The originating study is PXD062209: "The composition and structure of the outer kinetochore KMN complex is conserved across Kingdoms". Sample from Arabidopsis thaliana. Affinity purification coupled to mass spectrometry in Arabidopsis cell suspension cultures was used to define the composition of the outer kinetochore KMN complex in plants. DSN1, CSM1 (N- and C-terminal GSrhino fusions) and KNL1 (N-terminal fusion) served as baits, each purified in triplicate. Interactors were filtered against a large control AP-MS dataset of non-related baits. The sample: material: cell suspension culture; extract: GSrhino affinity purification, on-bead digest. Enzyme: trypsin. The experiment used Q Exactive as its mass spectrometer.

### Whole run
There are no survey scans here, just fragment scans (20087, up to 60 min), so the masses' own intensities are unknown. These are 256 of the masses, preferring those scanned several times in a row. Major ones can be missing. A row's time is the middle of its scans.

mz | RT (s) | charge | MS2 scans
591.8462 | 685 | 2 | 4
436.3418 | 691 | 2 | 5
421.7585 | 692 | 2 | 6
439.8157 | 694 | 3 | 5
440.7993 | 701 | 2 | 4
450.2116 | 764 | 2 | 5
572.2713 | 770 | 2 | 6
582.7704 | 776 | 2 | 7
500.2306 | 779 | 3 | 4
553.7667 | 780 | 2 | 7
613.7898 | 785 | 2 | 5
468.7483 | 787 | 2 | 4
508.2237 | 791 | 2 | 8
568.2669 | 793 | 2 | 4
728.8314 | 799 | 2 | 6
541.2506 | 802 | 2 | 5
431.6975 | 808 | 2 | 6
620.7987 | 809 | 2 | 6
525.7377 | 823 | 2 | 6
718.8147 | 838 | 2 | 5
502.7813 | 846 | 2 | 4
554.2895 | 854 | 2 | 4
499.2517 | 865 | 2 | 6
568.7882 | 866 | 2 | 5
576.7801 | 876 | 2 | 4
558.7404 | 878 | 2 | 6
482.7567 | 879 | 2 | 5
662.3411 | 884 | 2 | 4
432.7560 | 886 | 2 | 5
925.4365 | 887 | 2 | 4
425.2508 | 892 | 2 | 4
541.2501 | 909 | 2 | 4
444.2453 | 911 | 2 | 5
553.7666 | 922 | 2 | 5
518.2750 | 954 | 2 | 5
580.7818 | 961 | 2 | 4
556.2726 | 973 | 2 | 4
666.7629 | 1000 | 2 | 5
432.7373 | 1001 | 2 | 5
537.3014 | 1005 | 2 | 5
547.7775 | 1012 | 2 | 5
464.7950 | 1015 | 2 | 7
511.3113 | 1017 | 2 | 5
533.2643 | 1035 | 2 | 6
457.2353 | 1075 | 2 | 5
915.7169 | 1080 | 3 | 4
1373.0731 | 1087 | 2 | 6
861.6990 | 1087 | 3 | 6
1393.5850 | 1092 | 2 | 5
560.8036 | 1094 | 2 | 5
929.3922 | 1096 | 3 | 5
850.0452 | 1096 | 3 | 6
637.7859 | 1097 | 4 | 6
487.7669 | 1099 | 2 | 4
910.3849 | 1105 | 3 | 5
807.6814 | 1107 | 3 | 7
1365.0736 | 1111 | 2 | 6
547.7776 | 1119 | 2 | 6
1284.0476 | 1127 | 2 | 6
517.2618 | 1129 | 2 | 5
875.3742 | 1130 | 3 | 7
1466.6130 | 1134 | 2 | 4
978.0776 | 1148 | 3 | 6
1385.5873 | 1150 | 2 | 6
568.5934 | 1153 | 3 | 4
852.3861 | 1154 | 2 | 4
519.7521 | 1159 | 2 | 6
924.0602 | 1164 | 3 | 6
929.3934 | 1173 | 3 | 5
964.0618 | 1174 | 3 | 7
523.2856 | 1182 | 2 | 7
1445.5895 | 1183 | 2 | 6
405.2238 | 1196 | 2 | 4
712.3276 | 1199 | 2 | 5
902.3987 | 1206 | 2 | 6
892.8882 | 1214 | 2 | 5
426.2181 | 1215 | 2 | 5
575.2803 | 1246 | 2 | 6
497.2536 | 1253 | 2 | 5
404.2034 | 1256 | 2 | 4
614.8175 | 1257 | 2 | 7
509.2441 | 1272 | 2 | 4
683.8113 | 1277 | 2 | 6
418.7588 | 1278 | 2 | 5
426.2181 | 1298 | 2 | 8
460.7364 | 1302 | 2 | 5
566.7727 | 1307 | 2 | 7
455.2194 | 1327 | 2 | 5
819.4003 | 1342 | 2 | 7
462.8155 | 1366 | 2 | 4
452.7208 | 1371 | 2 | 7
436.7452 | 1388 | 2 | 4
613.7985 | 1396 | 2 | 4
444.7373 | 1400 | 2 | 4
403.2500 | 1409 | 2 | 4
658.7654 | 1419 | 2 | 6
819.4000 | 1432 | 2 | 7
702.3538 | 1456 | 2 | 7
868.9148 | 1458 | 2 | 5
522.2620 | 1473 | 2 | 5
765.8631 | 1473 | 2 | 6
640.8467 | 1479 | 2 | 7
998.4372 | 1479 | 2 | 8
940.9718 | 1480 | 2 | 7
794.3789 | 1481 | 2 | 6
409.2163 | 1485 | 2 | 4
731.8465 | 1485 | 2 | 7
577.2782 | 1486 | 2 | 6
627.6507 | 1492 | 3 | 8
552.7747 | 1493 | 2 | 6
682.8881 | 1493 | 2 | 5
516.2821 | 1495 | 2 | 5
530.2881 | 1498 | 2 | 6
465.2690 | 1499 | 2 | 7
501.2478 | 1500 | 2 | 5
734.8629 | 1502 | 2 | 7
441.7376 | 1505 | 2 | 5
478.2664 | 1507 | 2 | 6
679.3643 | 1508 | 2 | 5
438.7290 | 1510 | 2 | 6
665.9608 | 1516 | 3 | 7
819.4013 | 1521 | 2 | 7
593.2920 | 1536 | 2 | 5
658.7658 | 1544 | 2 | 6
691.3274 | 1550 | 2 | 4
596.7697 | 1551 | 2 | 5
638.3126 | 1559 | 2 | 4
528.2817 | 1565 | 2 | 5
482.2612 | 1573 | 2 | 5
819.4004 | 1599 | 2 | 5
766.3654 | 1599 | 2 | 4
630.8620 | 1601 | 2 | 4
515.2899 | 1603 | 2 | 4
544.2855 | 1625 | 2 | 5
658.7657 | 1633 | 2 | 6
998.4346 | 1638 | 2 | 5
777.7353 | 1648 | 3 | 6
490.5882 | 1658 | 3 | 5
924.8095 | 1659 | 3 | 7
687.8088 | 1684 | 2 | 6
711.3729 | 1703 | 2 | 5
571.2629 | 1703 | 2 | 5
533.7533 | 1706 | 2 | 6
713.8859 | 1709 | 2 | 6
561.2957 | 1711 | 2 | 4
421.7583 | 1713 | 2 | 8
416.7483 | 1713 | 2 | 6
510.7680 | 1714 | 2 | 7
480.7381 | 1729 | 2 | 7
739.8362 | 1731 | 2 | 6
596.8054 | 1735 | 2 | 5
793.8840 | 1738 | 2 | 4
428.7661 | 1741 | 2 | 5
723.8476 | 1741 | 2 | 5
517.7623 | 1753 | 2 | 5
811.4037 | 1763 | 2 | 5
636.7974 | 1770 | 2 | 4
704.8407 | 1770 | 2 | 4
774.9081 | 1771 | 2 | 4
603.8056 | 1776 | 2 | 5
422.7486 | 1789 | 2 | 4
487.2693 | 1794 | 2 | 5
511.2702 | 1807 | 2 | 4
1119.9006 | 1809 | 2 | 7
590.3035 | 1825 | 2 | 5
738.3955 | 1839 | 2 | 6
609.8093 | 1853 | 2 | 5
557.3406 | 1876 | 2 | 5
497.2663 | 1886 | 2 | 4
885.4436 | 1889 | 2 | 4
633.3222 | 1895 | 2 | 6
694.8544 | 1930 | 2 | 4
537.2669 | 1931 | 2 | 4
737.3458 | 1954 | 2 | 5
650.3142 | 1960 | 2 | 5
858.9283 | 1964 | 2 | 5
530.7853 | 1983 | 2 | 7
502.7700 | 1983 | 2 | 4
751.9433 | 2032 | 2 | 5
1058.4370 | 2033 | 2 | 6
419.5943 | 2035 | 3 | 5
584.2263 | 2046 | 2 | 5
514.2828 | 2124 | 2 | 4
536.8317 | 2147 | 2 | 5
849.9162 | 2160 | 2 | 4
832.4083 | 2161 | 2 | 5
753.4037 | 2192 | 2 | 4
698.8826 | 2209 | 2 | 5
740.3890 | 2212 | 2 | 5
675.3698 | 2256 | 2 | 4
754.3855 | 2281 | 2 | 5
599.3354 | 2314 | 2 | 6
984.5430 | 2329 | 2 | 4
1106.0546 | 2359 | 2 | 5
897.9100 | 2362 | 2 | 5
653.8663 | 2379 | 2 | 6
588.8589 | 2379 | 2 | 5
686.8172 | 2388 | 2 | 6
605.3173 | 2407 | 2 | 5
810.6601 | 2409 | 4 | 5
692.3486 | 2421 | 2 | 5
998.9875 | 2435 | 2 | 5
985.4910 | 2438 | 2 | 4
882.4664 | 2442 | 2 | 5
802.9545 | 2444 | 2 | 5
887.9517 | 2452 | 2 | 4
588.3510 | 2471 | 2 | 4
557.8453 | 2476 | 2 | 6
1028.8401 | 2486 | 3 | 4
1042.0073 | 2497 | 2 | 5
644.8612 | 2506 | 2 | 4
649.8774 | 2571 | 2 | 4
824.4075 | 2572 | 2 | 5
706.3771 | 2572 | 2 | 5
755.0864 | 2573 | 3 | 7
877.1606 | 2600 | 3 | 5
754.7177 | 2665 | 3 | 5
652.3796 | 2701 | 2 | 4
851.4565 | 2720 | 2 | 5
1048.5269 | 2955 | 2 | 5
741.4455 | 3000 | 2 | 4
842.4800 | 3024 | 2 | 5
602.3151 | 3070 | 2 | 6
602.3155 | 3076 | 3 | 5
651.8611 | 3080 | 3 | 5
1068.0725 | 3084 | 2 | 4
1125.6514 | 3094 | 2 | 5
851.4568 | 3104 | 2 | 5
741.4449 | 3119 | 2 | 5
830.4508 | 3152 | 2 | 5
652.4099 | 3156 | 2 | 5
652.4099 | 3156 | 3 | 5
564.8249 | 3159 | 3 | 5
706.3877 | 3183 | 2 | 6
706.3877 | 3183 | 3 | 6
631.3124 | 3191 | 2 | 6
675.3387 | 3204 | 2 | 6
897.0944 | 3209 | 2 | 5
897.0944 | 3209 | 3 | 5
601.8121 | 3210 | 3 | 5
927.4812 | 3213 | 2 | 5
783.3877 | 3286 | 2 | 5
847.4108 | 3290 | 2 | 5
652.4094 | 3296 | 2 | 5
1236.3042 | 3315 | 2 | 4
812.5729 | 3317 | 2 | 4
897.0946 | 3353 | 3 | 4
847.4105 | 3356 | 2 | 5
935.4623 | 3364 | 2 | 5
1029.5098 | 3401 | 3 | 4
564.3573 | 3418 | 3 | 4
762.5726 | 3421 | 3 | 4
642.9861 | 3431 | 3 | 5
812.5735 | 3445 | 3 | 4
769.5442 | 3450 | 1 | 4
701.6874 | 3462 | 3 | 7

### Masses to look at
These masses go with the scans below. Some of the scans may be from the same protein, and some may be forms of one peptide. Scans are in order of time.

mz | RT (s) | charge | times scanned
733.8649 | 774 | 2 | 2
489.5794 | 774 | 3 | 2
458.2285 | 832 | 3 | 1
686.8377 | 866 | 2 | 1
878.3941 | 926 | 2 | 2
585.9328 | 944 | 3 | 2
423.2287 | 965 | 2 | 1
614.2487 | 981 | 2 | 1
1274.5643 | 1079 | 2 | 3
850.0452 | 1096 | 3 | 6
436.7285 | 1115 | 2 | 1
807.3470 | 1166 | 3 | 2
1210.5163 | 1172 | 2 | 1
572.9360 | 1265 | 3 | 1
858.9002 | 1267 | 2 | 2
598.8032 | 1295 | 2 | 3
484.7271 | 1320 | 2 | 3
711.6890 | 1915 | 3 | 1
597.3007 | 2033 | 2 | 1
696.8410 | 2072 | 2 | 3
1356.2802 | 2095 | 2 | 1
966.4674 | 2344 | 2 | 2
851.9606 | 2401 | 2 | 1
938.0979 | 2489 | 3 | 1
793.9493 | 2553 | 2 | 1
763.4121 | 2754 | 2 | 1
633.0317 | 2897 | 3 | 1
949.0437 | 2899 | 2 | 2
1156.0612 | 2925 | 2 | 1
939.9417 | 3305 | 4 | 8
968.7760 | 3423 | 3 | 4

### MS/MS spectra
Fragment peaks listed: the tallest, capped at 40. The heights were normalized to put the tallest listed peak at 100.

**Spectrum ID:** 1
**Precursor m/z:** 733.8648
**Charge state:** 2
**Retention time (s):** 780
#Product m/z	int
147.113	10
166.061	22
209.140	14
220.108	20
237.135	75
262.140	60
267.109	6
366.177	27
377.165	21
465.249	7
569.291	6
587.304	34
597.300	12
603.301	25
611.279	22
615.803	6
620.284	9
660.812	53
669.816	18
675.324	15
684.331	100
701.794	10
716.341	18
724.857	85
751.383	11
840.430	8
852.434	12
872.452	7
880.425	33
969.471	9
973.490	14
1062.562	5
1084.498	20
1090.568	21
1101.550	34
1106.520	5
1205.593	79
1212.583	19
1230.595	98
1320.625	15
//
Fragment matches: 147.113 = y1 | 209.140 = a2 | 237.135 = b2 | 262.140 = y2 | 267.109 = internal-HE | 366.177 = b3 | 377.165 = y3 | 569.291 = y5-H2O | 587.304 = y5 | 603.301 = b10^2 | 615.803 = y10^2 | 660.812 = b11^2 | 675.324 = y11-H2O^2 | 684.331 = y11^2 | 716.341 = y6 | 724.857 = precursor-H2O^2 | 751.383 = b6 | 852.434 = a7 | 872.452 = y7 | 880.425 = b7 | 973.490 = y8 | 1062.562 = a9 | 1090.568 = b9 | 1101.550 = y9 | 1205.593 = b10 | 1212.583 = y10-H2O | 1230.595 = y10 | 1320.625 = b11
Best match: VHEQTREPLDDK
Confidence in the match: very high

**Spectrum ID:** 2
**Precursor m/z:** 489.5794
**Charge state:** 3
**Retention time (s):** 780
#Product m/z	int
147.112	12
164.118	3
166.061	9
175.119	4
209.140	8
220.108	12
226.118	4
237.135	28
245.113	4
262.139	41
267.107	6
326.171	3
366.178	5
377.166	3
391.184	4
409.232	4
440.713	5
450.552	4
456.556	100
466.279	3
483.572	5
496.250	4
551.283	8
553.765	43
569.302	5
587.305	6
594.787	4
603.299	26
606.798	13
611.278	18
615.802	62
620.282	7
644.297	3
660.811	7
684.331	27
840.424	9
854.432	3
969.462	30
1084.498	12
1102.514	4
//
Same neutral mass as scan 1, at another charge and at about the same time. Recurring here: scan 1's b10^2, b11^2, y1, y2, y3, y5, y10^2 and y11^2.
Fragment matches: 147.112 = y1 | 209.140 = a2 | 237.135 = b2 | 245.113 = y2-NH3 | 262.139 = y2 | 267.107 = internal-HE | 326.171 = internal-PLD | 366.178 = b3 | 377.166 = y3 | 440.713 = b7^2 | 456.556 = y11^3 | 483.572 = precursor-H2O^3 | 551.283 = y9^2 | 569.302 = y5-H2O | 587.305 = y5 | 594.787 = b10-NH3^2 | 603.299 = b10^2 | 606.798 = y10-H2O^2 | 615.802 = y10^2 | 660.811 = b11^2 | 684.331 = y11^2 | 854.432 = y7-H2O
Best match: VHEQTREPLDDK
Confidence in the match: very high

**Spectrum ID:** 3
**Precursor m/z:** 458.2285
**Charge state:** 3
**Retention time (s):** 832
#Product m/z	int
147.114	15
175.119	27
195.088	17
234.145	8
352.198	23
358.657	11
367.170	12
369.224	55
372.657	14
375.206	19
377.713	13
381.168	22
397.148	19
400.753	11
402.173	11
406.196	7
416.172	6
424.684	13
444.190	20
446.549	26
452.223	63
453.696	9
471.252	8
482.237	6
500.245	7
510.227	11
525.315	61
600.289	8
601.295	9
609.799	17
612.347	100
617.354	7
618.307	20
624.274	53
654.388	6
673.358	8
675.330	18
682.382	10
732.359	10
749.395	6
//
Fragment matches: 175.119 = y1 | 195.088 = b2 | 352.198 = y3-NH3 | 369.224 = y3 | 372.657 = b7-NH3^2 | 375.206 = y7^2 | 381.168 = b7^2 | 397.148 = b4 | 416.172 = b8-NH3^2 | 424.684 = b8^2 | 444.190 = b9-H2O^2 | 452.223 = precursor-H2O^3 | 482.237 = a5 | 510.227 = b5 | 525.315 = y5 | 609.799 = y12-NH3^2 | 612.347 = y6 | 618.307 = y12^2 | 624.274 = b6 | 749.395 = y7
Best match: HGSDLNHSGVPPR
Confidence in the match: very high

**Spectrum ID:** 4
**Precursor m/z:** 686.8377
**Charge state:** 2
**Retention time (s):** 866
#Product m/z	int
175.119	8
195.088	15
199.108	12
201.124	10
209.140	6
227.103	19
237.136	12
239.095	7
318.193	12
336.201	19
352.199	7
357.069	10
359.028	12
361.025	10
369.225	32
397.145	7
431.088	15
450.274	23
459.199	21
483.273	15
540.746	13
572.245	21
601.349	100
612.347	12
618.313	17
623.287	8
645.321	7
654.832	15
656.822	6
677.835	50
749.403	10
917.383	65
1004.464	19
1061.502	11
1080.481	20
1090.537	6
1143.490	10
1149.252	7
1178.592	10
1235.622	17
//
The same neutral mass as scan 3, at another charge. Shared peaks include scan 3's b2, b4, y1, y3, y6, y7 and y12^2.
Fragment matches: 175.119 = y1 | 195.088 = b2 | 352.199 = y3-NH3 | 369.225 = y3 | 397.145 = b4 | 612.347 = y6 | 618.313 = y12^2 | 677.835 = precursor-H2O^2 | 749.403 = y7 | 1004.464 = b10 | 1178.592 = y11 | 1235.622 = y12
Best match: HGSDLNHSGVPPR
Confidence in the match: very high

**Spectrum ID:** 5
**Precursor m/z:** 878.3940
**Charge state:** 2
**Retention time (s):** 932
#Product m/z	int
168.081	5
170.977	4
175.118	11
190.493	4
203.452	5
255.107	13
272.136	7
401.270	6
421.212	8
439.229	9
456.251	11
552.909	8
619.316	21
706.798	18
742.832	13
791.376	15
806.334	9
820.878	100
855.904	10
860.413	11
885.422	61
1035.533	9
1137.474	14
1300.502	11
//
Fragment matches: 175.118 = y1 | 255.107 = b2-NH3 | 272.136 = b2 | 439.229 = y4-NH3 | 456.251 = y4 | 619.316 = y5 | 742.832 = y12^2 | 820.878 = y13^2 | 885.422 = y7 | 1137.474 = b9
Best match: DRPHYSDHEYPPSR
Confidence in the match: high

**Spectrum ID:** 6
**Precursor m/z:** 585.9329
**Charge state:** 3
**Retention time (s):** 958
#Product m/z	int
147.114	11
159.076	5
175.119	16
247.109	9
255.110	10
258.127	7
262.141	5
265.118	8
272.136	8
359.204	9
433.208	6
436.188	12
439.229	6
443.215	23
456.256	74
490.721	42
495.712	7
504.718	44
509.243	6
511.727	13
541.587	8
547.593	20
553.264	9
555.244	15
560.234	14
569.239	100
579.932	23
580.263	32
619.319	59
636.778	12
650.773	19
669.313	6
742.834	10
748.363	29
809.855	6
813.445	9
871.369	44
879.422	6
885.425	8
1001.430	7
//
Same neutral mass as scan 5, at another charge and at about the same time. Recurring here: that scan's b2, y1, y4, y5, y7 and y12^2.
Fragment matches: 175.119 = y1 | 255.110 = b2-NH3 | 272.136 = b2 | 359.204 = y3 | 436.188 = b7^2 | 439.229 = y4-NH3 | 443.215 = y7^2 | 456.256 = y4 | 495.712 = b8-H2O^2 | 504.718 = b8^2 | 547.593 = y13^3 | 560.234 = b9-H2O^2 | 569.239 = b9^2 | 579.932 = precursor-H2O^3 | 580.263 = precursor-NH3^3 | 619.319 = y5 | 650.773 = b10^2 | 669.313 = b5 | 742.834 = y12^2 | 748.363 = y6 | 871.369 = b7 | 885.425 = y7
Best match: DRPHYSDHEYPPSR
Confidence in the match: very high

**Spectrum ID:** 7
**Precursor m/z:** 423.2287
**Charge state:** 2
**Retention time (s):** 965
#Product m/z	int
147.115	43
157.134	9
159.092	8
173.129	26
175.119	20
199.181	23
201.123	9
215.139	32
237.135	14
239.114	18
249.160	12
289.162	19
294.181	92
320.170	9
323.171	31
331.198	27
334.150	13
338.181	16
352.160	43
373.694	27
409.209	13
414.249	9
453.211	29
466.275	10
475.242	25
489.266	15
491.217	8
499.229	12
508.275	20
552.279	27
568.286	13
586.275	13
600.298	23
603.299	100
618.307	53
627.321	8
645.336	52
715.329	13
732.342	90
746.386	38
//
Fragment matches: 147.115 = y1 | 173.129 = a2 | 201.123 = b2 | 294.181 = y2 | 320.170 = b3-H2O | 323.171 = y5^2 | 338.181 = b3 | 352.160 = internal-HVD | 373.694 = y6^2 | 409.209 = y3 | 453.211 = internal-THVD | 499.229 = internal-HVDF | 508.275 = y4 | 552.279 = b5 | 627.321 = y5-H2O | 645.336 = y5 | 746.386 = y6
Best match: VTHVDFK
Confidence in the match: very high

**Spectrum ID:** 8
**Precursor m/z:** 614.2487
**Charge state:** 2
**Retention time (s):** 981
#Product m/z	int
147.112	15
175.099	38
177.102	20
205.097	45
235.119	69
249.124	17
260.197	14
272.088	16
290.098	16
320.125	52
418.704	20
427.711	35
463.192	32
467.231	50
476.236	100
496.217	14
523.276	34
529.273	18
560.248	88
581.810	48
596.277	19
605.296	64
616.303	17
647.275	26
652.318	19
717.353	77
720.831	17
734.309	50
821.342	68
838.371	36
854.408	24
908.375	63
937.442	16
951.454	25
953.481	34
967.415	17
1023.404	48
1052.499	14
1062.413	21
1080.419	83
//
Fragment matches: 177.102 = a2 | 205.097 = b2 | 235.119 = internal-PH | 272.088 = internal-DSS-H2O | 290.098 = internal-DSS | 320.125 = b3 | 463.192 = y4 | 560.248 = y5 | 647.275 = y6 | 734.309 = y7 | 821.342 = y8 | 908.375 = y9 | 1023.404 = y10 | 1062.413 = y11-H2O | 1080.419 = y11
Best match: FGDSSSSPHSGY
Confidence in the match: very high

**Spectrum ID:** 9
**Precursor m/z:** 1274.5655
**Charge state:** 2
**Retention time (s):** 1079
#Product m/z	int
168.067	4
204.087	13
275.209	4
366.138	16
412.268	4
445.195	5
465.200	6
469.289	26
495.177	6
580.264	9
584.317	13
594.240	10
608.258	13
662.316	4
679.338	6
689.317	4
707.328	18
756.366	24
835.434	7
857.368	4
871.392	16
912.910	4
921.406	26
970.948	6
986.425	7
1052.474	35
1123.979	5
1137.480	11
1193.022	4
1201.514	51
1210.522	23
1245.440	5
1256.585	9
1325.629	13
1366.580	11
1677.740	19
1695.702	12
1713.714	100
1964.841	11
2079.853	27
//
Fragment matches: 275.209 = y2 | 412.268 = y3 | 445.195 = b4 | 465.200 = internal-SDYV | 469.289 = y4 | 495.177 = internal-ESDY | 580.264 = a5 | 584.317 = y5 | 608.258 = b5 | 679.338 = a6 | 689.317 = b6-H2O | 707.328 = b6 | 756.366 = y7 | 835.434 = b7 | 857.368 = y16^2 | 871.392 = y8 | 912.910 = y17-NH3^2 | 921.406 = y17^2 | 970.948 = y18^2 | 986.425 = y9 | 1052.474 = y19^2 | 1137.480 = b21^2 | 1193.022 = b22-NH3^2 | 1201.514 = b22^2 | 1366.580 = y13 | 1677.740 = b15 | 1695.702 = y16-H2O | 1713.714 = y16 | 1964.841 = b18 | 2079.853 = b19
Best match: IESDYVKPSYGGHEDDGDDGHKK
Confidence in the match: very high

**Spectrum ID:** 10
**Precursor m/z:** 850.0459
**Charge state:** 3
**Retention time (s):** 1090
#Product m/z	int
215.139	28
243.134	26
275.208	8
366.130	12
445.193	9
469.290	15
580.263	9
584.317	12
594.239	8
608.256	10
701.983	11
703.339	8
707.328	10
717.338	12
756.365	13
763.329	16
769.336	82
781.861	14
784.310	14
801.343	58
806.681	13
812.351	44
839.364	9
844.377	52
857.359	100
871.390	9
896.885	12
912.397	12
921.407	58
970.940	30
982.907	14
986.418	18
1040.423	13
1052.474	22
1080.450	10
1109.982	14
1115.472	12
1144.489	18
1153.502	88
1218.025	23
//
Same neutral mass as scan 9, at another charge and at about the same time. Recurring here: scan 9's y5, y7, y8, y9, y16^2, y17^2, y18^2 and y19^2.
Fragment matches: 215.139 = a2 | 243.134 = b2 | 275.208 = y2 | 366.130 = internal-SDY | 445.193 = b4 | 469.290 = y4 | 580.263 = a5 | 584.317 = y5 | 608.256 = b5 | 707.328 = b6 | 717.338 = b13^2 | 756.365 = y7 | 769.336 = y21^3 | 781.861 = b14^2 | 812.351 = y22^3 | 844.377 = precursor-NH3^3 | 857.359 = y16^2 | 871.390 = y8 | 896.885 = b16^2 | 912.397 = y17-H2O^2 | 921.407 = y17^2 | 970.940 = y18^2 | 982.907 = b18^2 | 986.418 = y9 | 1040.423 = b19^2 | 1052.474 = y19^2 | 1109.982 = y20^2 | 1144.489 = y21-H2O^2 | 1153.502 = y21^2 | 1218.025 = y22^2
Best match: IESDYVKPSYGGHEDDGDDGHKK
Confidence in the match: very high

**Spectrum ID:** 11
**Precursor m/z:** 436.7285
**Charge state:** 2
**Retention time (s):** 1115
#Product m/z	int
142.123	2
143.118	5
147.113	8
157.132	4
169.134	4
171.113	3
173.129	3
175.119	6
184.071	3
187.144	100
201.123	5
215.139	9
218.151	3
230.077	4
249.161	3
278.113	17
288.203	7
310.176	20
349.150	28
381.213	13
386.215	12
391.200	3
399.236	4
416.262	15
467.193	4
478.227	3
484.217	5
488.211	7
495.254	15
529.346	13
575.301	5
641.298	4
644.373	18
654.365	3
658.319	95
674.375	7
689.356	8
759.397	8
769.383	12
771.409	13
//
Fragment matches: 147.113 = y1 | 187.144 = a2 | 215.139 = b2 | 278.113 = internal-YN | 310.176 = y2 | 349.150 = internal-YNA | 381.213 = y3 | 391.200 = internal-LYN | 478.227 = y4-NH3 | 495.254 = y4 | 641.298 = y5-NH3 | 658.319 = y5 | 771.409 = y6
Best match: TLYNAYK
Confidence in the match: very high

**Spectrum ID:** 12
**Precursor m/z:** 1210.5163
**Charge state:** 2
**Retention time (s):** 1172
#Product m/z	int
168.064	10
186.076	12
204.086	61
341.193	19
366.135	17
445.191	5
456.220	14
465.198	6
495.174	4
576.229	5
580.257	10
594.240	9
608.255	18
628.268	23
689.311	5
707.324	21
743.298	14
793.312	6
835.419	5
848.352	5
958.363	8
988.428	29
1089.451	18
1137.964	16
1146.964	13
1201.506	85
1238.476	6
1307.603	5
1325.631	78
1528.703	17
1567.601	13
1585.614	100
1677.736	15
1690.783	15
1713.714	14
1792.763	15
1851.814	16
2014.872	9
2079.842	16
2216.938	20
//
Relative to scan 10, this peptide measures about 128.10 Da lighter. Recurring here: scan 10's b4, b5 and b6. Shifted by that mass, divided by the ion's charge: scan 10's y4 to 341.193 (y3 here), y5 to 456.220 (y4 here), y7 to 628.268 (y6 here), y8 to 743.298 (y7 here), y16^2 to 793.312 (y15^2 here).
Fragment matches: 341.193 = y3 | 445.191 = b4 | 456.220 = y4 | 465.198 = internal-SDYV | 495.174 = internal-ESDY | 580.257 = a5 | 608.255 = b5 | 628.268 = y6 | 689.311 = b6-H2O | 707.324 = b6 | 743.298 = y7 | 793.312 = y15^2 | 835.419 = b7 | 848.352 = y16-H2O^2 | 988.428 = y18^2 | 1089.451 = y20^2 | 1201.506 = precursor-H2O^2 | 1238.476 = y12 | 1567.601 = y15-H2O | 1585.614 = y15 | 1677.736 = b15 | 1713.714 = y16 | 1792.763 = b16 | 2079.842 = b19
Best match: IESDYVKPSYGGHEDDGDDGHK
Confidence in the match: high

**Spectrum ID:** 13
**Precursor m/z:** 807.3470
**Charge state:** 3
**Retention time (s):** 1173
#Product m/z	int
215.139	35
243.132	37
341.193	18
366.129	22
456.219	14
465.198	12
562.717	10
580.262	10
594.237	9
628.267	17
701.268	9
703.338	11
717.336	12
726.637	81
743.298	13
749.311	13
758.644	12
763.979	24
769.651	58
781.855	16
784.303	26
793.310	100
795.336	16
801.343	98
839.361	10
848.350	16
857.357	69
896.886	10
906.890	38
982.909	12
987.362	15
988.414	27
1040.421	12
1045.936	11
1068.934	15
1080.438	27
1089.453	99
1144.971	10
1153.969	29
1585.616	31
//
The same neutral mass as scan 12, in a different charge state and at about the same time. The peaks in common include that scan's y3, y4, y6, y7, y15, y15^2, y18^2 and y20^2.
Fragment matches: 215.139 = a2 | 243.132 = b2 | 341.193 = y3 | 366.129 = internal-SDY | 456.219 = y4 | 465.198 = internal-SDYV | 562.717 = y10^2 | 628.267 = y6 | 701.268 = y13^2 | 717.336 = b13^2 | 726.637 = y20^3 | 743.298 = y7 | 769.651 = y21^3 | 781.855 = b14^2 | 784.303 = y15-H2O^2 | 793.310 = y15^2 | 801.343 = precursor-H2O^3 | 848.350 = y16-H2O^2 | 857.357 = y16^2 | 896.886 = b16^2 | 906.890 = y17^2 | 982.909 = b18^2 | 987.362 = y9 | 988.414 = y18^2 | 1040.421 = b19^2 | 1045.936 = y19^2 | 1068.934 = b20^2 | 1080.438 = y20-H2O^2 | 1089.453 = y20^2 | 1144.971 = y21-H2O^2 | 1153.969 = y21^2 | 1585.616 = y15
Best match: IESDYVKPSYGGHEDDGDDGHK
Confidence in the match: very high

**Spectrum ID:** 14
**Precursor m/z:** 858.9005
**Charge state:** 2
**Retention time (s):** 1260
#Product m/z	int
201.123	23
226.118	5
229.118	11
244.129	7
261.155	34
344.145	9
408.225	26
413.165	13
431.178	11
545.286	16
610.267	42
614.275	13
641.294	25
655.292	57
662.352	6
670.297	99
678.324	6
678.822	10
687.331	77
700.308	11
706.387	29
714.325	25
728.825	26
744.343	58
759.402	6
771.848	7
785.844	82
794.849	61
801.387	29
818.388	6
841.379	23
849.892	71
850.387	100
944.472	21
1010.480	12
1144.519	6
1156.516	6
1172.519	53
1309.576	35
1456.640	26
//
Fragment matches: 201.123 = a2 | 229.118 = b2 | 244.129 = y2-NH3 | 261.155 = y2 | 344.145 = b3 | 408.225 = y3 | 413.165 = b4-H2O | 431.178 = b4 | 545.286 = y4 | 655.292 = b11^2 | 678.324 = y11-H2O^2 | 678.822 = y11-NH3^2 | 687.331 = y11^2 | 728.825 = b12^2 | 785.844 = b13^2 | 801.387 = y13^2 | 849.892 = precursor-H2O^2 | 850.387 = precursor-NH3^2 | 944.472 = y7 | 1144.519 = a10 | 1156.516 = y9-NH3 | 1172.519 = b10 | 1309.576 = b11 | 1456.640 = b12
Best match: DIDSINDRNEHFNK
Confidence in the match: very high

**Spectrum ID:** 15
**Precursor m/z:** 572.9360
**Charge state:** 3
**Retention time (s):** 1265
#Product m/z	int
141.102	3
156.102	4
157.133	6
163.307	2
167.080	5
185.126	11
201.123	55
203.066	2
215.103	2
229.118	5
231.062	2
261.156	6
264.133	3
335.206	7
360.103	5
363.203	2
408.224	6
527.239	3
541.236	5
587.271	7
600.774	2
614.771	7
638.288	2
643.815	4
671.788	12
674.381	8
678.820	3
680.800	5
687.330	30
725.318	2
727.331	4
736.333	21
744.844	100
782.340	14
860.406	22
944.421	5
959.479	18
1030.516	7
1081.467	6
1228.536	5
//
The same neutral mass as scan 14, at another charge and at about the same time. The peaks in common include that scan's b2, y2, y3 and y11^2.
Fragment matches: 201.123 = a2 | 203.066 = internal-DS | 229.118 = b2 | 261.156 = y2 | 408.224 = y3 | 587.271 = y9^2 | 643.815 = y10^2 | 678.820 = y11-NH3^2 | 687.330 = y11^2 | 736.333 = y12-NH3^2 | 744.844 = y12^2
Best match: DIDSINDRNEHFNK
Confidence in the match: high

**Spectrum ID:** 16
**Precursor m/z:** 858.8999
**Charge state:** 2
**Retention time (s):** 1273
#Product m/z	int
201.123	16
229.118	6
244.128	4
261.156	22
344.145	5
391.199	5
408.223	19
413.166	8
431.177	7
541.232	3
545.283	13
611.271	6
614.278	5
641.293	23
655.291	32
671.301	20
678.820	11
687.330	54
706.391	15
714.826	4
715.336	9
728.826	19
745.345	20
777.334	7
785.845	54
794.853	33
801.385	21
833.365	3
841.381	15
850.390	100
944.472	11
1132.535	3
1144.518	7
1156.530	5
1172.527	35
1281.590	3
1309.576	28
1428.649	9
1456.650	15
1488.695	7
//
Same neutral mass as scan 15, at another charge and at about the same time. The peaks in common include scan 15's b2, y2, y3 and y11^2.
Fragment matches: 201.123 = a2 | 229.118 = b2 | 244.128 = y2-NH3 | 261.156 = y2 | 344.145 = b3 | 391.199 = y3-NH3 | 408.223 = y3 | 413.166 = b4-H2O | 431.177 = b4 | 545.283 = y4 | 655.291 = b11^2 | 678.820 = y11-NH3^2 | 687.330 = y11^2 | 728.826 = b12^2 | 777.334 = b13-NH3^2 | 785.845 = b13^2 | 801.385 = y13^2 | 850.390 = precursor-NH3^2 | 944.472 = y7 | 1144.518 = a10 | 1172.527 = b10 | 1281.590 = a11 | 1309.576 = b11 | 1428.649 = a12 | 1456.650 = b12 | 1488.695 = y12
Best match: DIDSINDRNEHFNK
Confidence in the match: very high

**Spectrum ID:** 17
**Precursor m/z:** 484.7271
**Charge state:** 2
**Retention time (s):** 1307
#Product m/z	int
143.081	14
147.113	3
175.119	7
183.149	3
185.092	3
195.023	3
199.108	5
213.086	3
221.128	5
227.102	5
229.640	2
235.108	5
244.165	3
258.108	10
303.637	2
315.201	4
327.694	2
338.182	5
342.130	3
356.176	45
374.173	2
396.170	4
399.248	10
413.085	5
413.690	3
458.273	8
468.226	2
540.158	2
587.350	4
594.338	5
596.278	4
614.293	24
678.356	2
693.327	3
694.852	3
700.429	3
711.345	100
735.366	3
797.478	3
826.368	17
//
Fragment matches: 143.081 = b2 | 175.119 = y1 | 185.092 = internal-DP-CO | 199.108 = internal-PE-CO | 213.086 = internal-DP | 227.102 = internal-PE | 258.108 = b3 | 338.182 = y2 | 342.130 = internal-DPE | 356.176 = y5^2 | 374.173 = internal-PEF | 413.690 = y6^2 | 468.226 = y3-NH3 | 596.278 = y4-H2O | 614.293 = y4 | 711.345 = y5 | 826.368 = y6
Best match: AADPEFYR
Confidence in the match: very high

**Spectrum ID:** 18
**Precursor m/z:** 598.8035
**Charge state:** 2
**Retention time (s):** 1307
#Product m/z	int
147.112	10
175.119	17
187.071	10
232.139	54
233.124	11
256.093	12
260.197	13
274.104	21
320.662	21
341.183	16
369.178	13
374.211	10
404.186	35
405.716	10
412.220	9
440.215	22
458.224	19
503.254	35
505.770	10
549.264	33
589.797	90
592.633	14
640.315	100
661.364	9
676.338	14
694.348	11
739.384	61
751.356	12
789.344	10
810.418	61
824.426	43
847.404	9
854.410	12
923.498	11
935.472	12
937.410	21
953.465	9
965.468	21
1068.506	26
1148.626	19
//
Fragment matches: 175.119 = y1 | 187.071 = b2 | 232.139 = y2 | 256.093 = b3-H2O | 274.104 = b3 | 320.662 = y6^2 | 369.178 = b4-H2O | 404.186 = y4 | 405.716 = y8^2 | 440.215 = b5-H2O | 458.224 = b5 | 503.254 = y5 | 505.770 = y10^2 | 589.797 = precursor-H2O^2 | 640.315 = y6 | 676.338 = b7-H2O | 694.348 = b7 | 739.384 = y7 | 810.418 = y8 | 923.498 = y9 | 965.468 = b10
Best match: EGSLAVHVGDGR
Confidence in the match: very high

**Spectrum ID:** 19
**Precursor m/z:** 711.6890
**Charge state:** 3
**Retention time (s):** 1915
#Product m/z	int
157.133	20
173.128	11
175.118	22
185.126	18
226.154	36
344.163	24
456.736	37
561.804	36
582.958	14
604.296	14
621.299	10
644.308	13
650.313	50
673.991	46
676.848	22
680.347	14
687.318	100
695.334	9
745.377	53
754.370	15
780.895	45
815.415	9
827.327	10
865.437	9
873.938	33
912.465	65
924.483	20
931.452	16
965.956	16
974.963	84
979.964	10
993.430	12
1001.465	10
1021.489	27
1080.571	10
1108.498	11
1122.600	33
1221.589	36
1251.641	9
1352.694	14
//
Fragment matches: 157.133 = a2 | 175.118 = y1 | 185.126 = b2 | 226.154 = internal-PK | 344.163 = y5^2 | 456.736 = y7^2 | 561.804 = y9^2 | 621.299 = y15^3 | 644.308 = b6 | 650.313 = y16^3 | 673.991 = y17^3 | 676.848 = y11^2 | 687.318 = y5 | 745.377 = y12^2 | 780.895 = y13^2 | 815.415 = y6 | 873.938 = y14^2 | 912.465 = y7 | 931.452 = y15^2 | 965.956 = y16-H2O^2 | 974.963 = y16^2 | 979.964 = b17^2 | 993.430 = b9-H2O | 1001.465 = y17-H2O^2 | 1108.498 = b10 | 1122.600 = y9 | 1221.589 = b11 | 1251.641 = y10 | 1352.694 = y11
Best match: IASDWAHTEPLPKPHYDR
Confidence in the match: very high

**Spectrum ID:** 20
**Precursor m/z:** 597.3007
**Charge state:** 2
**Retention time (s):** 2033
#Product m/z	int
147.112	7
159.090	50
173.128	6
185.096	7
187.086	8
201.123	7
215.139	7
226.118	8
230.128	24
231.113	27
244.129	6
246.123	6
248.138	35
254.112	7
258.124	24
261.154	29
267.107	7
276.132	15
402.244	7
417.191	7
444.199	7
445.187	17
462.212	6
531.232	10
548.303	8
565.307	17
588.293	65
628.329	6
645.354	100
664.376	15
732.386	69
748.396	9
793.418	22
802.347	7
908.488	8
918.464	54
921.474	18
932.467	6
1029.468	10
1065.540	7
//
Fragment matches: 147.112 = y1 | 159.090 = immonium W | 173.128 = internal-SI-CO | 201.123 = internal-SI | 244.129 = y2-NH3 | 248.138 = a2 | 258.124 = b2-H2O | 261.154 = y2 | 276.132 = b2 | 444.199 = b3-H2O | 445.187 = b3-NH3 | 462.212 = b3 | 531.232 = b4-H2O | 548.303 = y5 | 588.293 = precursor-H2O^2 | 628.329 = y6-NH3 | 645.354 = y6 | 732.386 = y7 | 802.347 = b7-H2O | 918.464 = y8 | 1029.468 = b9-H2O | 1065.540 = y9
Best match: QFWSPSSINK
Confidence in the match: very high

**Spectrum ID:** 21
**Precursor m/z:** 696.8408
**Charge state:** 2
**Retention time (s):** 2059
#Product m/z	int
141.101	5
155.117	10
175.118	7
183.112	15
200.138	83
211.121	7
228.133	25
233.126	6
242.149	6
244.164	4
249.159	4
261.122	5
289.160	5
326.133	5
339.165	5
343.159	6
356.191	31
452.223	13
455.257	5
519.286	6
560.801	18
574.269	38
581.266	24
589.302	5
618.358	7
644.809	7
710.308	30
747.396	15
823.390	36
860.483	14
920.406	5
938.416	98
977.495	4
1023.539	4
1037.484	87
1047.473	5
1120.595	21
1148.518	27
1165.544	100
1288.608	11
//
Fragment matches: 175.118 = y1 | 200.138 = a2 | 228.133 = b2 | 242.149 = internal-IQ | 289.160 = y2 | 339.165 = b3-NH3 | 343.159 = internal-QVD | 356.191 = b3 | 452.223 = y3 | 455.257 = b4 | 574.269 = y9-H2O^2 | 581.266 = y4 | 710.308 = y5 | 823.390 = y6 | 920.406 = y7-H2O | 938.416 = y7 | 1037.484 = y8 | 1148.518 = y9-NH3 | 1165.544 = y9
Best match: NIQVDLEEYNR
Confidence in the match: very high

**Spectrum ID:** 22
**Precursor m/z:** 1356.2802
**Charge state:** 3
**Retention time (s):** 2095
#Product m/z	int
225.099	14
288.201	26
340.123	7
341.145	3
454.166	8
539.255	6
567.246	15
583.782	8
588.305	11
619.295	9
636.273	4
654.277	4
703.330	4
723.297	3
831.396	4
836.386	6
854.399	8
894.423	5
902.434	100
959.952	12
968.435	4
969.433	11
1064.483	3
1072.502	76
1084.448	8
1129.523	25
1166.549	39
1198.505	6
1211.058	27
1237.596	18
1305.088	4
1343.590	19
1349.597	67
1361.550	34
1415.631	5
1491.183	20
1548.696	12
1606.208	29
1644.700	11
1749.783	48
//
Fragment matches: 225.099 = b2 | 288.201 = y2 | 340.123 = b3 | 341.145 = internal-PQD | 454.166 = b4 | 539.255 = a5 | 567.246 = b5 | 583.782 = y10^2 | 588.305 = y5 | 619.295 = y11^2 | 636.273 = b6-H2O | 654.277 = b6 | 703.330 = y6 | 723.297 = b7-H2O | 831.396 = y7 | 836.386 = b8-H2O | 854.399 = b8 | 902.434 = y16^2 | 959.952 = y17^2 | 969.433 = b9 | 1072.502 = y19^2 | 1084.448 = b10 | 1129.523 = y20^2 | 1166.549 = y10 | 1198.505 = b11 | 1211.058 = y21^2 | 1237.596 = y11 | 1349.597 = precursor-H2O^3 | 1361.550 = b12 | 1491.183 = y26^2 | 1548.696 = y27^2 | 1606.208 = y28^2 | 1644.700 = b15 | 1749.783 = y31^2
Best match: SHDNISSIDDNYPSVYNPQDPNQQVAPTHQDQGDLR at M+2
Confidence in the match: very high

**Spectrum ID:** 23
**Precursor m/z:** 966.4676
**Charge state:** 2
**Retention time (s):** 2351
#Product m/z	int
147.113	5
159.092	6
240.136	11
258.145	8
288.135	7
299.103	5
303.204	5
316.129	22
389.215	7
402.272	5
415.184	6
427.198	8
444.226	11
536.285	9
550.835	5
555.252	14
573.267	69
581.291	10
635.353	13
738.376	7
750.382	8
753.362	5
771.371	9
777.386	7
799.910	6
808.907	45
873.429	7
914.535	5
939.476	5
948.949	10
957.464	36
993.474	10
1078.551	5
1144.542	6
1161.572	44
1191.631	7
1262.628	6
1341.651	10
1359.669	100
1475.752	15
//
Fragment matches: 147.113 = y1 | 159.092 = immonium W | 258.145 = y2-NH3 | 288.135 = a2 | 316.129 = b2 | 389.215 = y3 | 427.198 = b3-NH3 | 444.226 = b3 | 536.285 = y4 | 555.252 = b4-H2O | 573.267 = b4 | 581.291 = y10^2 | 635.353 = y5 | 750.382 = y6 | 753.362 = b6-H2O | 771.371 = b6 | 799.910 = y14-H2O^2 | 808.907 = y14^2 | 873.429 = y15^2 | 957.464 = precursor-H2O^2 | 993.474 = y8 | 1144.542 = y10-NH3 | 1161.572 = y10 | 1262.628 = y11 | 1341.651 = y12-H2O | 1359.669 = y12
Best match: WEKEPTPAGWDVFNQK
Confidence in the match: very high

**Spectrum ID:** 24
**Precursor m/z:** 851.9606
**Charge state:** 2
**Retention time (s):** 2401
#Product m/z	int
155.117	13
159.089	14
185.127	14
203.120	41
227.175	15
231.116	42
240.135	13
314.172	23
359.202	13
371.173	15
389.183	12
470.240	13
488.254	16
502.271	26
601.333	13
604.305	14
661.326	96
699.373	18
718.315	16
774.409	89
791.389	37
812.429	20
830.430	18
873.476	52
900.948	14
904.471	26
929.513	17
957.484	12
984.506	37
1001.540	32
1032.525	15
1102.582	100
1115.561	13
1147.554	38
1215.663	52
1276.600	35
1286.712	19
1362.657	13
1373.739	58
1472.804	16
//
Fragment matches: 185.127 = internal-AL | 203.120 = a2 | 231.116 = b2 | 389.183 = internal-MVSA | 470.240 = b5-H2O | 488.254 = b5 | 601.333 = b6 | 604.305 = y5 | 661.326 = y6 | 774.409 = y7 | 812.429 = b8-H2O | 873.476 = y8 | 929.513 = b9 | 984.506 = y9-NH3 | 1001.540 = y9 | 1102.582 = y10 | 1215.663 = y11 | 1286.712 = y12 | 1373.739 = y13 | 1472.804 = y14
Best match: VMVSALTQVIGNQQSK
Confidence in the match: very high

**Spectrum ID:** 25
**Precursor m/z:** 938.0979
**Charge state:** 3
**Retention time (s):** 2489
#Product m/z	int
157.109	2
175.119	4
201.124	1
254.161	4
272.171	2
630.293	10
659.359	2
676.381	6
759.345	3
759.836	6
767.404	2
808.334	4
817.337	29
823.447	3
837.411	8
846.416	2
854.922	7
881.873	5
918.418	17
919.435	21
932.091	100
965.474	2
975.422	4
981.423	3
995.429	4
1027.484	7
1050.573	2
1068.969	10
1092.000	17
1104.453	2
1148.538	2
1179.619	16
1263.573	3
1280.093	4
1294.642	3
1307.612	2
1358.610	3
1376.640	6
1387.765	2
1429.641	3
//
Fragment matches: 157.109 = y1-H2O | 175.119 = y1 | 254.161 = b2 | 630.293 = b6 | 659.359 = y6-NH3 | 676.381 = y6 | 759.345 = b7 | 759.836 = b13^2 | 808.334 = b14-H2O^2 | 817.337 = b14^2 | 823.447 = y7 | 846.416 = y14-NH3^2 | 854.922 = y14^2 | 881.873 = b15^2 | 919.435 = y15^2 | 932.091 = precursor-H2O^3 | 975.422 = b9 | 995.429 = b17^2 | 1027.484 = y17^2 | 1050.573 = y9 | 1068.969 = b18^2 | 1092.000 = y18^2 | 1104.453 = b10 | 1179.619 = y10 | 1294.642 = y11
Best match: RPFGGDESEEREEDENLFPVFSAR
Confidence in the match: high

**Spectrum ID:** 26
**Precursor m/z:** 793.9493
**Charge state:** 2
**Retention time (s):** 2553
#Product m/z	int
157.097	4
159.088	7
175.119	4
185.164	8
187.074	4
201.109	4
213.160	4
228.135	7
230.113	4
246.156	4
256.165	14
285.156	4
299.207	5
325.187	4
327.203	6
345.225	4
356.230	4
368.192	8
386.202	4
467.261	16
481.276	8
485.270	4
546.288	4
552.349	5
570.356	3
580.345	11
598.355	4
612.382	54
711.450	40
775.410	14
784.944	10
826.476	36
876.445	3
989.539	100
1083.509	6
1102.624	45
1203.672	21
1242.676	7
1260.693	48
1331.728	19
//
Fragment matches: 157.097 = b2 | 175.119 = y1 | 185.164 = internal-IV-CO | 213.160 = internal-IV | 228.135 = internal-GVA | 230.113 = internal-AGT | 246.156 = y2 | 256.165 = b3 | 285.156 = internal-GVAG | 299.207 = a4 | 327.203 = b4 | 345.225 = y3 | 467.261 = b6-H2O | 485.270 = b6 | 570.356 = a7 | 580.345 = b7-H2O | 598.355 = b7 | 612.382 = y6 | 711.450 = y7 | 784.944 = precursor-H2O^2 | 826.476 = y8 | 876.445 = b9 | 989.539 = y9 | 1102.624 = y10 | 1203.672 = y11 | 1242.676 = b13 | 1260.693 = y12 | 1331.728 = y13
Best match: VGVAGTIYDVPGIVAR
Confidence in the match: very high

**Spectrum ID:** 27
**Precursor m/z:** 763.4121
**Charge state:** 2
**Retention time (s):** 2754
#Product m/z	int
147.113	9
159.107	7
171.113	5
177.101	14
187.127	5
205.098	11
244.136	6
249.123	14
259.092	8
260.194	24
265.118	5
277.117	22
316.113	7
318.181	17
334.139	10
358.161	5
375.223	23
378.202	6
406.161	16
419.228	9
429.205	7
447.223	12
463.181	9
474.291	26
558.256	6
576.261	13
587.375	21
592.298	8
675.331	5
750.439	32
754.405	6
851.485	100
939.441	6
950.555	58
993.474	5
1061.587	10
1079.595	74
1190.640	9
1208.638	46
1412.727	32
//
Fragment matches: 147.113 = y1 | 171.113 = b2 | 177.101 = internal-GF-CO | 205.098 = internal-GF | 249.123 = internal-FE-CO | 259.092 = internal-EE | 260.194 = y2 | 265.118 = internal-TY | 277.117 = internal-FE | 318.181 = b3 | 334.139 = internal-GFE | 358.161 = internal-EEV | 375.223 = y3 | 378.202 = internal-TYI | 406.161 = internal-FEE | 419.228 = a4 | 447.223 = b4 | 463.181 = internal-GFEE | 474.291 = y4 | 558.256 = b5-H2O | 576.261 = b5 | 587.375 = y5 | 675.331 = b6 | 750.439 = y6 | 754.405 = precursor-H2O^2 | 851.485 = y7 | 939.441 = b8 | 950.555 = y8 | 1061.587 = y9-H2O | 1079.595 = y9 | 1208.638 = y10 | 1412.727 = y12
Best match: LGFEEVTYIVDLK
Confidence in the match: very high

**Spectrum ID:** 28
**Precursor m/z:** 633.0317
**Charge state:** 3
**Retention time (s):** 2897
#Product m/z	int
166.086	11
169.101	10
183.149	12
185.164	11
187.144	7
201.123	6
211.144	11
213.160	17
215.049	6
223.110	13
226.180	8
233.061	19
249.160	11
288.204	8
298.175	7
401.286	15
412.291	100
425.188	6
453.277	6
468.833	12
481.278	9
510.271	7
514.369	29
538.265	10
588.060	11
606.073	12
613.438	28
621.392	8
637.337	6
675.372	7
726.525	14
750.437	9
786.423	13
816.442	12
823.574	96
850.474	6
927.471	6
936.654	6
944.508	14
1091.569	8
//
Fragment matches: 185.164 = a2 | 213.160 = b2 | 786.423 = y14^2 | 816.442 = y7 | 927.471 = y8-NH3 | 944.508 = y8 | 1091.569 = y9
Best match: LVIPVGNIFQDLQVVDK
Confidence in the match: high

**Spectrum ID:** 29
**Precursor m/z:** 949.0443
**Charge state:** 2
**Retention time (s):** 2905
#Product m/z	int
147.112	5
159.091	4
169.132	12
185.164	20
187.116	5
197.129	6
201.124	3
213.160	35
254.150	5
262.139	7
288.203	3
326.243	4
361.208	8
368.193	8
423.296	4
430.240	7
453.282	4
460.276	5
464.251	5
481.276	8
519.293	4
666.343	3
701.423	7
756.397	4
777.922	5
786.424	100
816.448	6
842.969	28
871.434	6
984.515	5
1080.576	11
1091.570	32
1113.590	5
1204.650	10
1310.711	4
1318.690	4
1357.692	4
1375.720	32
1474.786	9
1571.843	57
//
Same neutral mass as scan 28, at another charge and at about the same time. Recurring here: that scan's b2, y7, y9 and y14^2.
Fragment matches: 147.112 = y1 | 169.132 = internal-PV-CO | 185.164 = a2 | 197.129 = internal-PV | 213.160 = b2 | 254.150 = internal-PVG | 262.139 = y2 | 326.243 = b3 | 361.208 = y3 | 368.193 = internal-PVGN | 423.296 = b4 | 460.276 = y4 | 481.276 = internal-PVGNI | 701.423 = y6 | 786.424 = y14^2 | 816.448 = y7 | 842.969 = y15^2 | 1091.570 = y9 | 1204.650 = y10 | 1318.690 = y11 | 1375.720 = y12 | 1474.786 = y13 | 1571.843 = y14
Best match: LVIPVGNIFQDLQVVDK
Confidence in the match: very high

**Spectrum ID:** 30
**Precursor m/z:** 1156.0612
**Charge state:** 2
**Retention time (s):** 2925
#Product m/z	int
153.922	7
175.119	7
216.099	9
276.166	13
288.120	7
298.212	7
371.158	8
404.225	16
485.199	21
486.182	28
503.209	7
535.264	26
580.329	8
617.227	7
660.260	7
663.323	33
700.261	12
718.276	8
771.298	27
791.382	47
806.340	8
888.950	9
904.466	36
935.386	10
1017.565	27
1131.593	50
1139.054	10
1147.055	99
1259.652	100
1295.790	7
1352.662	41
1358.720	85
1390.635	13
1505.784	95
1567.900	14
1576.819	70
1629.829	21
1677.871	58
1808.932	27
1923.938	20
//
Fragment matches: 175.119 = y1 | 216.099 = b2 | 276.166 = y2 | 288.120 = internal-TAD | 371.158 = b4-NH3 | 404.225 = y3 | 485.199 = b5-H2O | 486.182 = b5-NH3 | 503.209 = b5 | 535.264 = y4 | 617.227 = b6-NH3 | 663.323 = y5 | 718.276 = b7-NH3 | 791.382 = y6 | 806.340 = b8 | 904.466 = y7 | 935.386 = b9-H2O | 1131.593 = y9 | 1147.055 = precursor-H2O^2 | 1259.652 = y10 | 1358.720 = y11 | 1390.635 = b13-NH3 | 1505.784 = y12 | 1576.819 = y13 | 1677.871 = y14 | 1923.938 = y16
Best match: QSTADMTAFVQNLLQQMQTR
Confidence in the match: very high

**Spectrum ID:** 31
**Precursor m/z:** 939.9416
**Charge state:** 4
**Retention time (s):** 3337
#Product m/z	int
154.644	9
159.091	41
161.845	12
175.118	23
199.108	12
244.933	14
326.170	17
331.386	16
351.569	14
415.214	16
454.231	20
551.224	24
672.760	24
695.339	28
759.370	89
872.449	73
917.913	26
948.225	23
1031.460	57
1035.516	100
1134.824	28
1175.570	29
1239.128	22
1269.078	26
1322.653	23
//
Fragment matches: no assignments
Best match: no reliable match

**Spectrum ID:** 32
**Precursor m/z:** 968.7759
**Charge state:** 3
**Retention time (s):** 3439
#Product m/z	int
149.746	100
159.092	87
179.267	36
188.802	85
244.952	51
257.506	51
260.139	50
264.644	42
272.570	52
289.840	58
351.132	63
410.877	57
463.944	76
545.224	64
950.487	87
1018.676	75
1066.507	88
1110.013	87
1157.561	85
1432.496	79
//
Fragment matches: no assignments
Best match: unknown

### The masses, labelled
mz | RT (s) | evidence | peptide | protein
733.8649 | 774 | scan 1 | VHEQTREPLDDK | Pre-mRNA-splicing factor SYF2 (A0A5S9WYU9)
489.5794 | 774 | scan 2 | VHEQTREPLDDK | Pre-mRNA-splicing factor SYF2 (A0A5S9WYU9)
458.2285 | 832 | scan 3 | HGSDLNHSGVPPR | RNA-binding protein-like protein (F4JM55)
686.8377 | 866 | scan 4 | HGSDLNHSGVPPR | RNA-binding protein-like protein (F4JM55)
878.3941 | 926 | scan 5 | DRPHYSDHEYPPSR | RNA-binding protein-like protein (F4JM55)
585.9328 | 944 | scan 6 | DRPHYSDHEYPPSR | RNA-binding protein-like protein (F4JM55)
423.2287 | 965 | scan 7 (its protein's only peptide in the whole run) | VTHVDFK | RPT2B (rests on one peptide)
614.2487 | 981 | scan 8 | FGDSSSSPHSGY | ERF114
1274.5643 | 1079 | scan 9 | IESDYVKPSYGGHEDDGDDGHKK | Uncharacterized protein (A0A178VBF3)
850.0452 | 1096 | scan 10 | IESDYVKPSYGGHEDDGDDGHKK | Uncharacterized protein (A0A178VBF3)
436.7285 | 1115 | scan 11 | TLYNAYK | Pre-mRNA-splicing factor SYF2 (A0A5S9WYU9)
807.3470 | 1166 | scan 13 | IESDYVKPSYGGHEDDGDDGHK | Uncharacterized protein (A0A178VBF3)
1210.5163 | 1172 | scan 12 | IESDYVKPSYGGHEDDGDDGHK | Uncharacterized protein (A0A178VBF3)
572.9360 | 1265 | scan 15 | DIDSINDRNEHFNK | Pre-mRNA-splicing factor SYF2 (A0A5S9WYU9)
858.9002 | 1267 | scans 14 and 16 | DIDSINDRNEHFNK | Pre-mRNA-splicing factor SYF2 (A0A5S9WYU9)
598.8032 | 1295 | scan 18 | EGSLAVHVGDGR | PIMT1
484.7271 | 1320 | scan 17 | AADPEFYR | Pre-mRNA-splicing factor SYF2 (A0A5S9WYU9)
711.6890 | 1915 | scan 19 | IASDWAHTEPLPKPHYDR | RNA-binding protein-like protein (F4JM55)
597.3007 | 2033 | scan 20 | QFWSPSSINK | PIMT1
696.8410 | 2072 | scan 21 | NIQVDLEEYNR | Pre-mRNA-splicing factor SYF2 (A0A5S9WYU9)
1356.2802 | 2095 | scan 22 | SHDNISSIDDNYPSVYNPQDPNQQVAPTHQDQGDLR at M+2 | ERF114
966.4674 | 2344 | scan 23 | WEKEPTPAGWDVFNQK | Pre-mRNA-splicing factor SYF2 (A0A5S9WYU9)
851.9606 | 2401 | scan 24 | VMVSALTQVIGNQQSK | ERF114
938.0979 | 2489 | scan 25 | RPFGGDESEEREEDENLFPVFSAR | ERF114
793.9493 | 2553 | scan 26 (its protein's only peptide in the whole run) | VGVAGTIYDVPGIVAR | RPS7 (rests on one peptide)
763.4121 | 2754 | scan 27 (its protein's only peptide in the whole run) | LGFEEVTYIVDLK | SCP2 (rests on one peptide)
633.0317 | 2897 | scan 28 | LVIPVGNIFQDLQVVDK | PIMT1
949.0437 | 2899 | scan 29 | LVIPVGNIFQDLQVVDK | PIMT1
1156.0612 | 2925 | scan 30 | QSTADMTAFVQNLLQQMQTR | HSBP
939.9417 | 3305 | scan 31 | no label | -
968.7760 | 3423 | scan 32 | no label | -

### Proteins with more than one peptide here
- Scans 1, 2, 11, 14, 15, 16, 17, 21 and 23: 6 peptides of Pre-mRNA-splicing factor SYF2 (C24_LOCUS7879, A0A5S9WYU9). These scans cover residues 62-73, 183-205, 210-220, 223-230 and 276-289 of its 314 residues.
- Scans 3, 4, 5, 6 and 19: 3 peptides of RNA-binding protein-like protein (At4g28990, F4JM55). These scans cover residues 132-144, 286-299 and 301-318 of its 395 residues.
- Scans 8, 22, 24 and 25: 4 peptides of Ethylene-responsive transcription factor ERF114 (ERF114, Q9FH54). These scans cover residues 5-28, 35-86 and 237-248 of its 248 residues.
- Scans 9, 10, 12 and 13: 2 peptides of Uncharacterized protein (AXX17_At3g31880, A0A178VBF3). These scans cover residues 126-148 of its 312 residues.
- Scans 18, 20, 28 and 29: 3 peptides of Protein-L-isoaspartate O-methyltransferase 1 (PIMT1, Q42539). These scans cover residues 3-12, 139-150 and 185-201 of its 230 residues.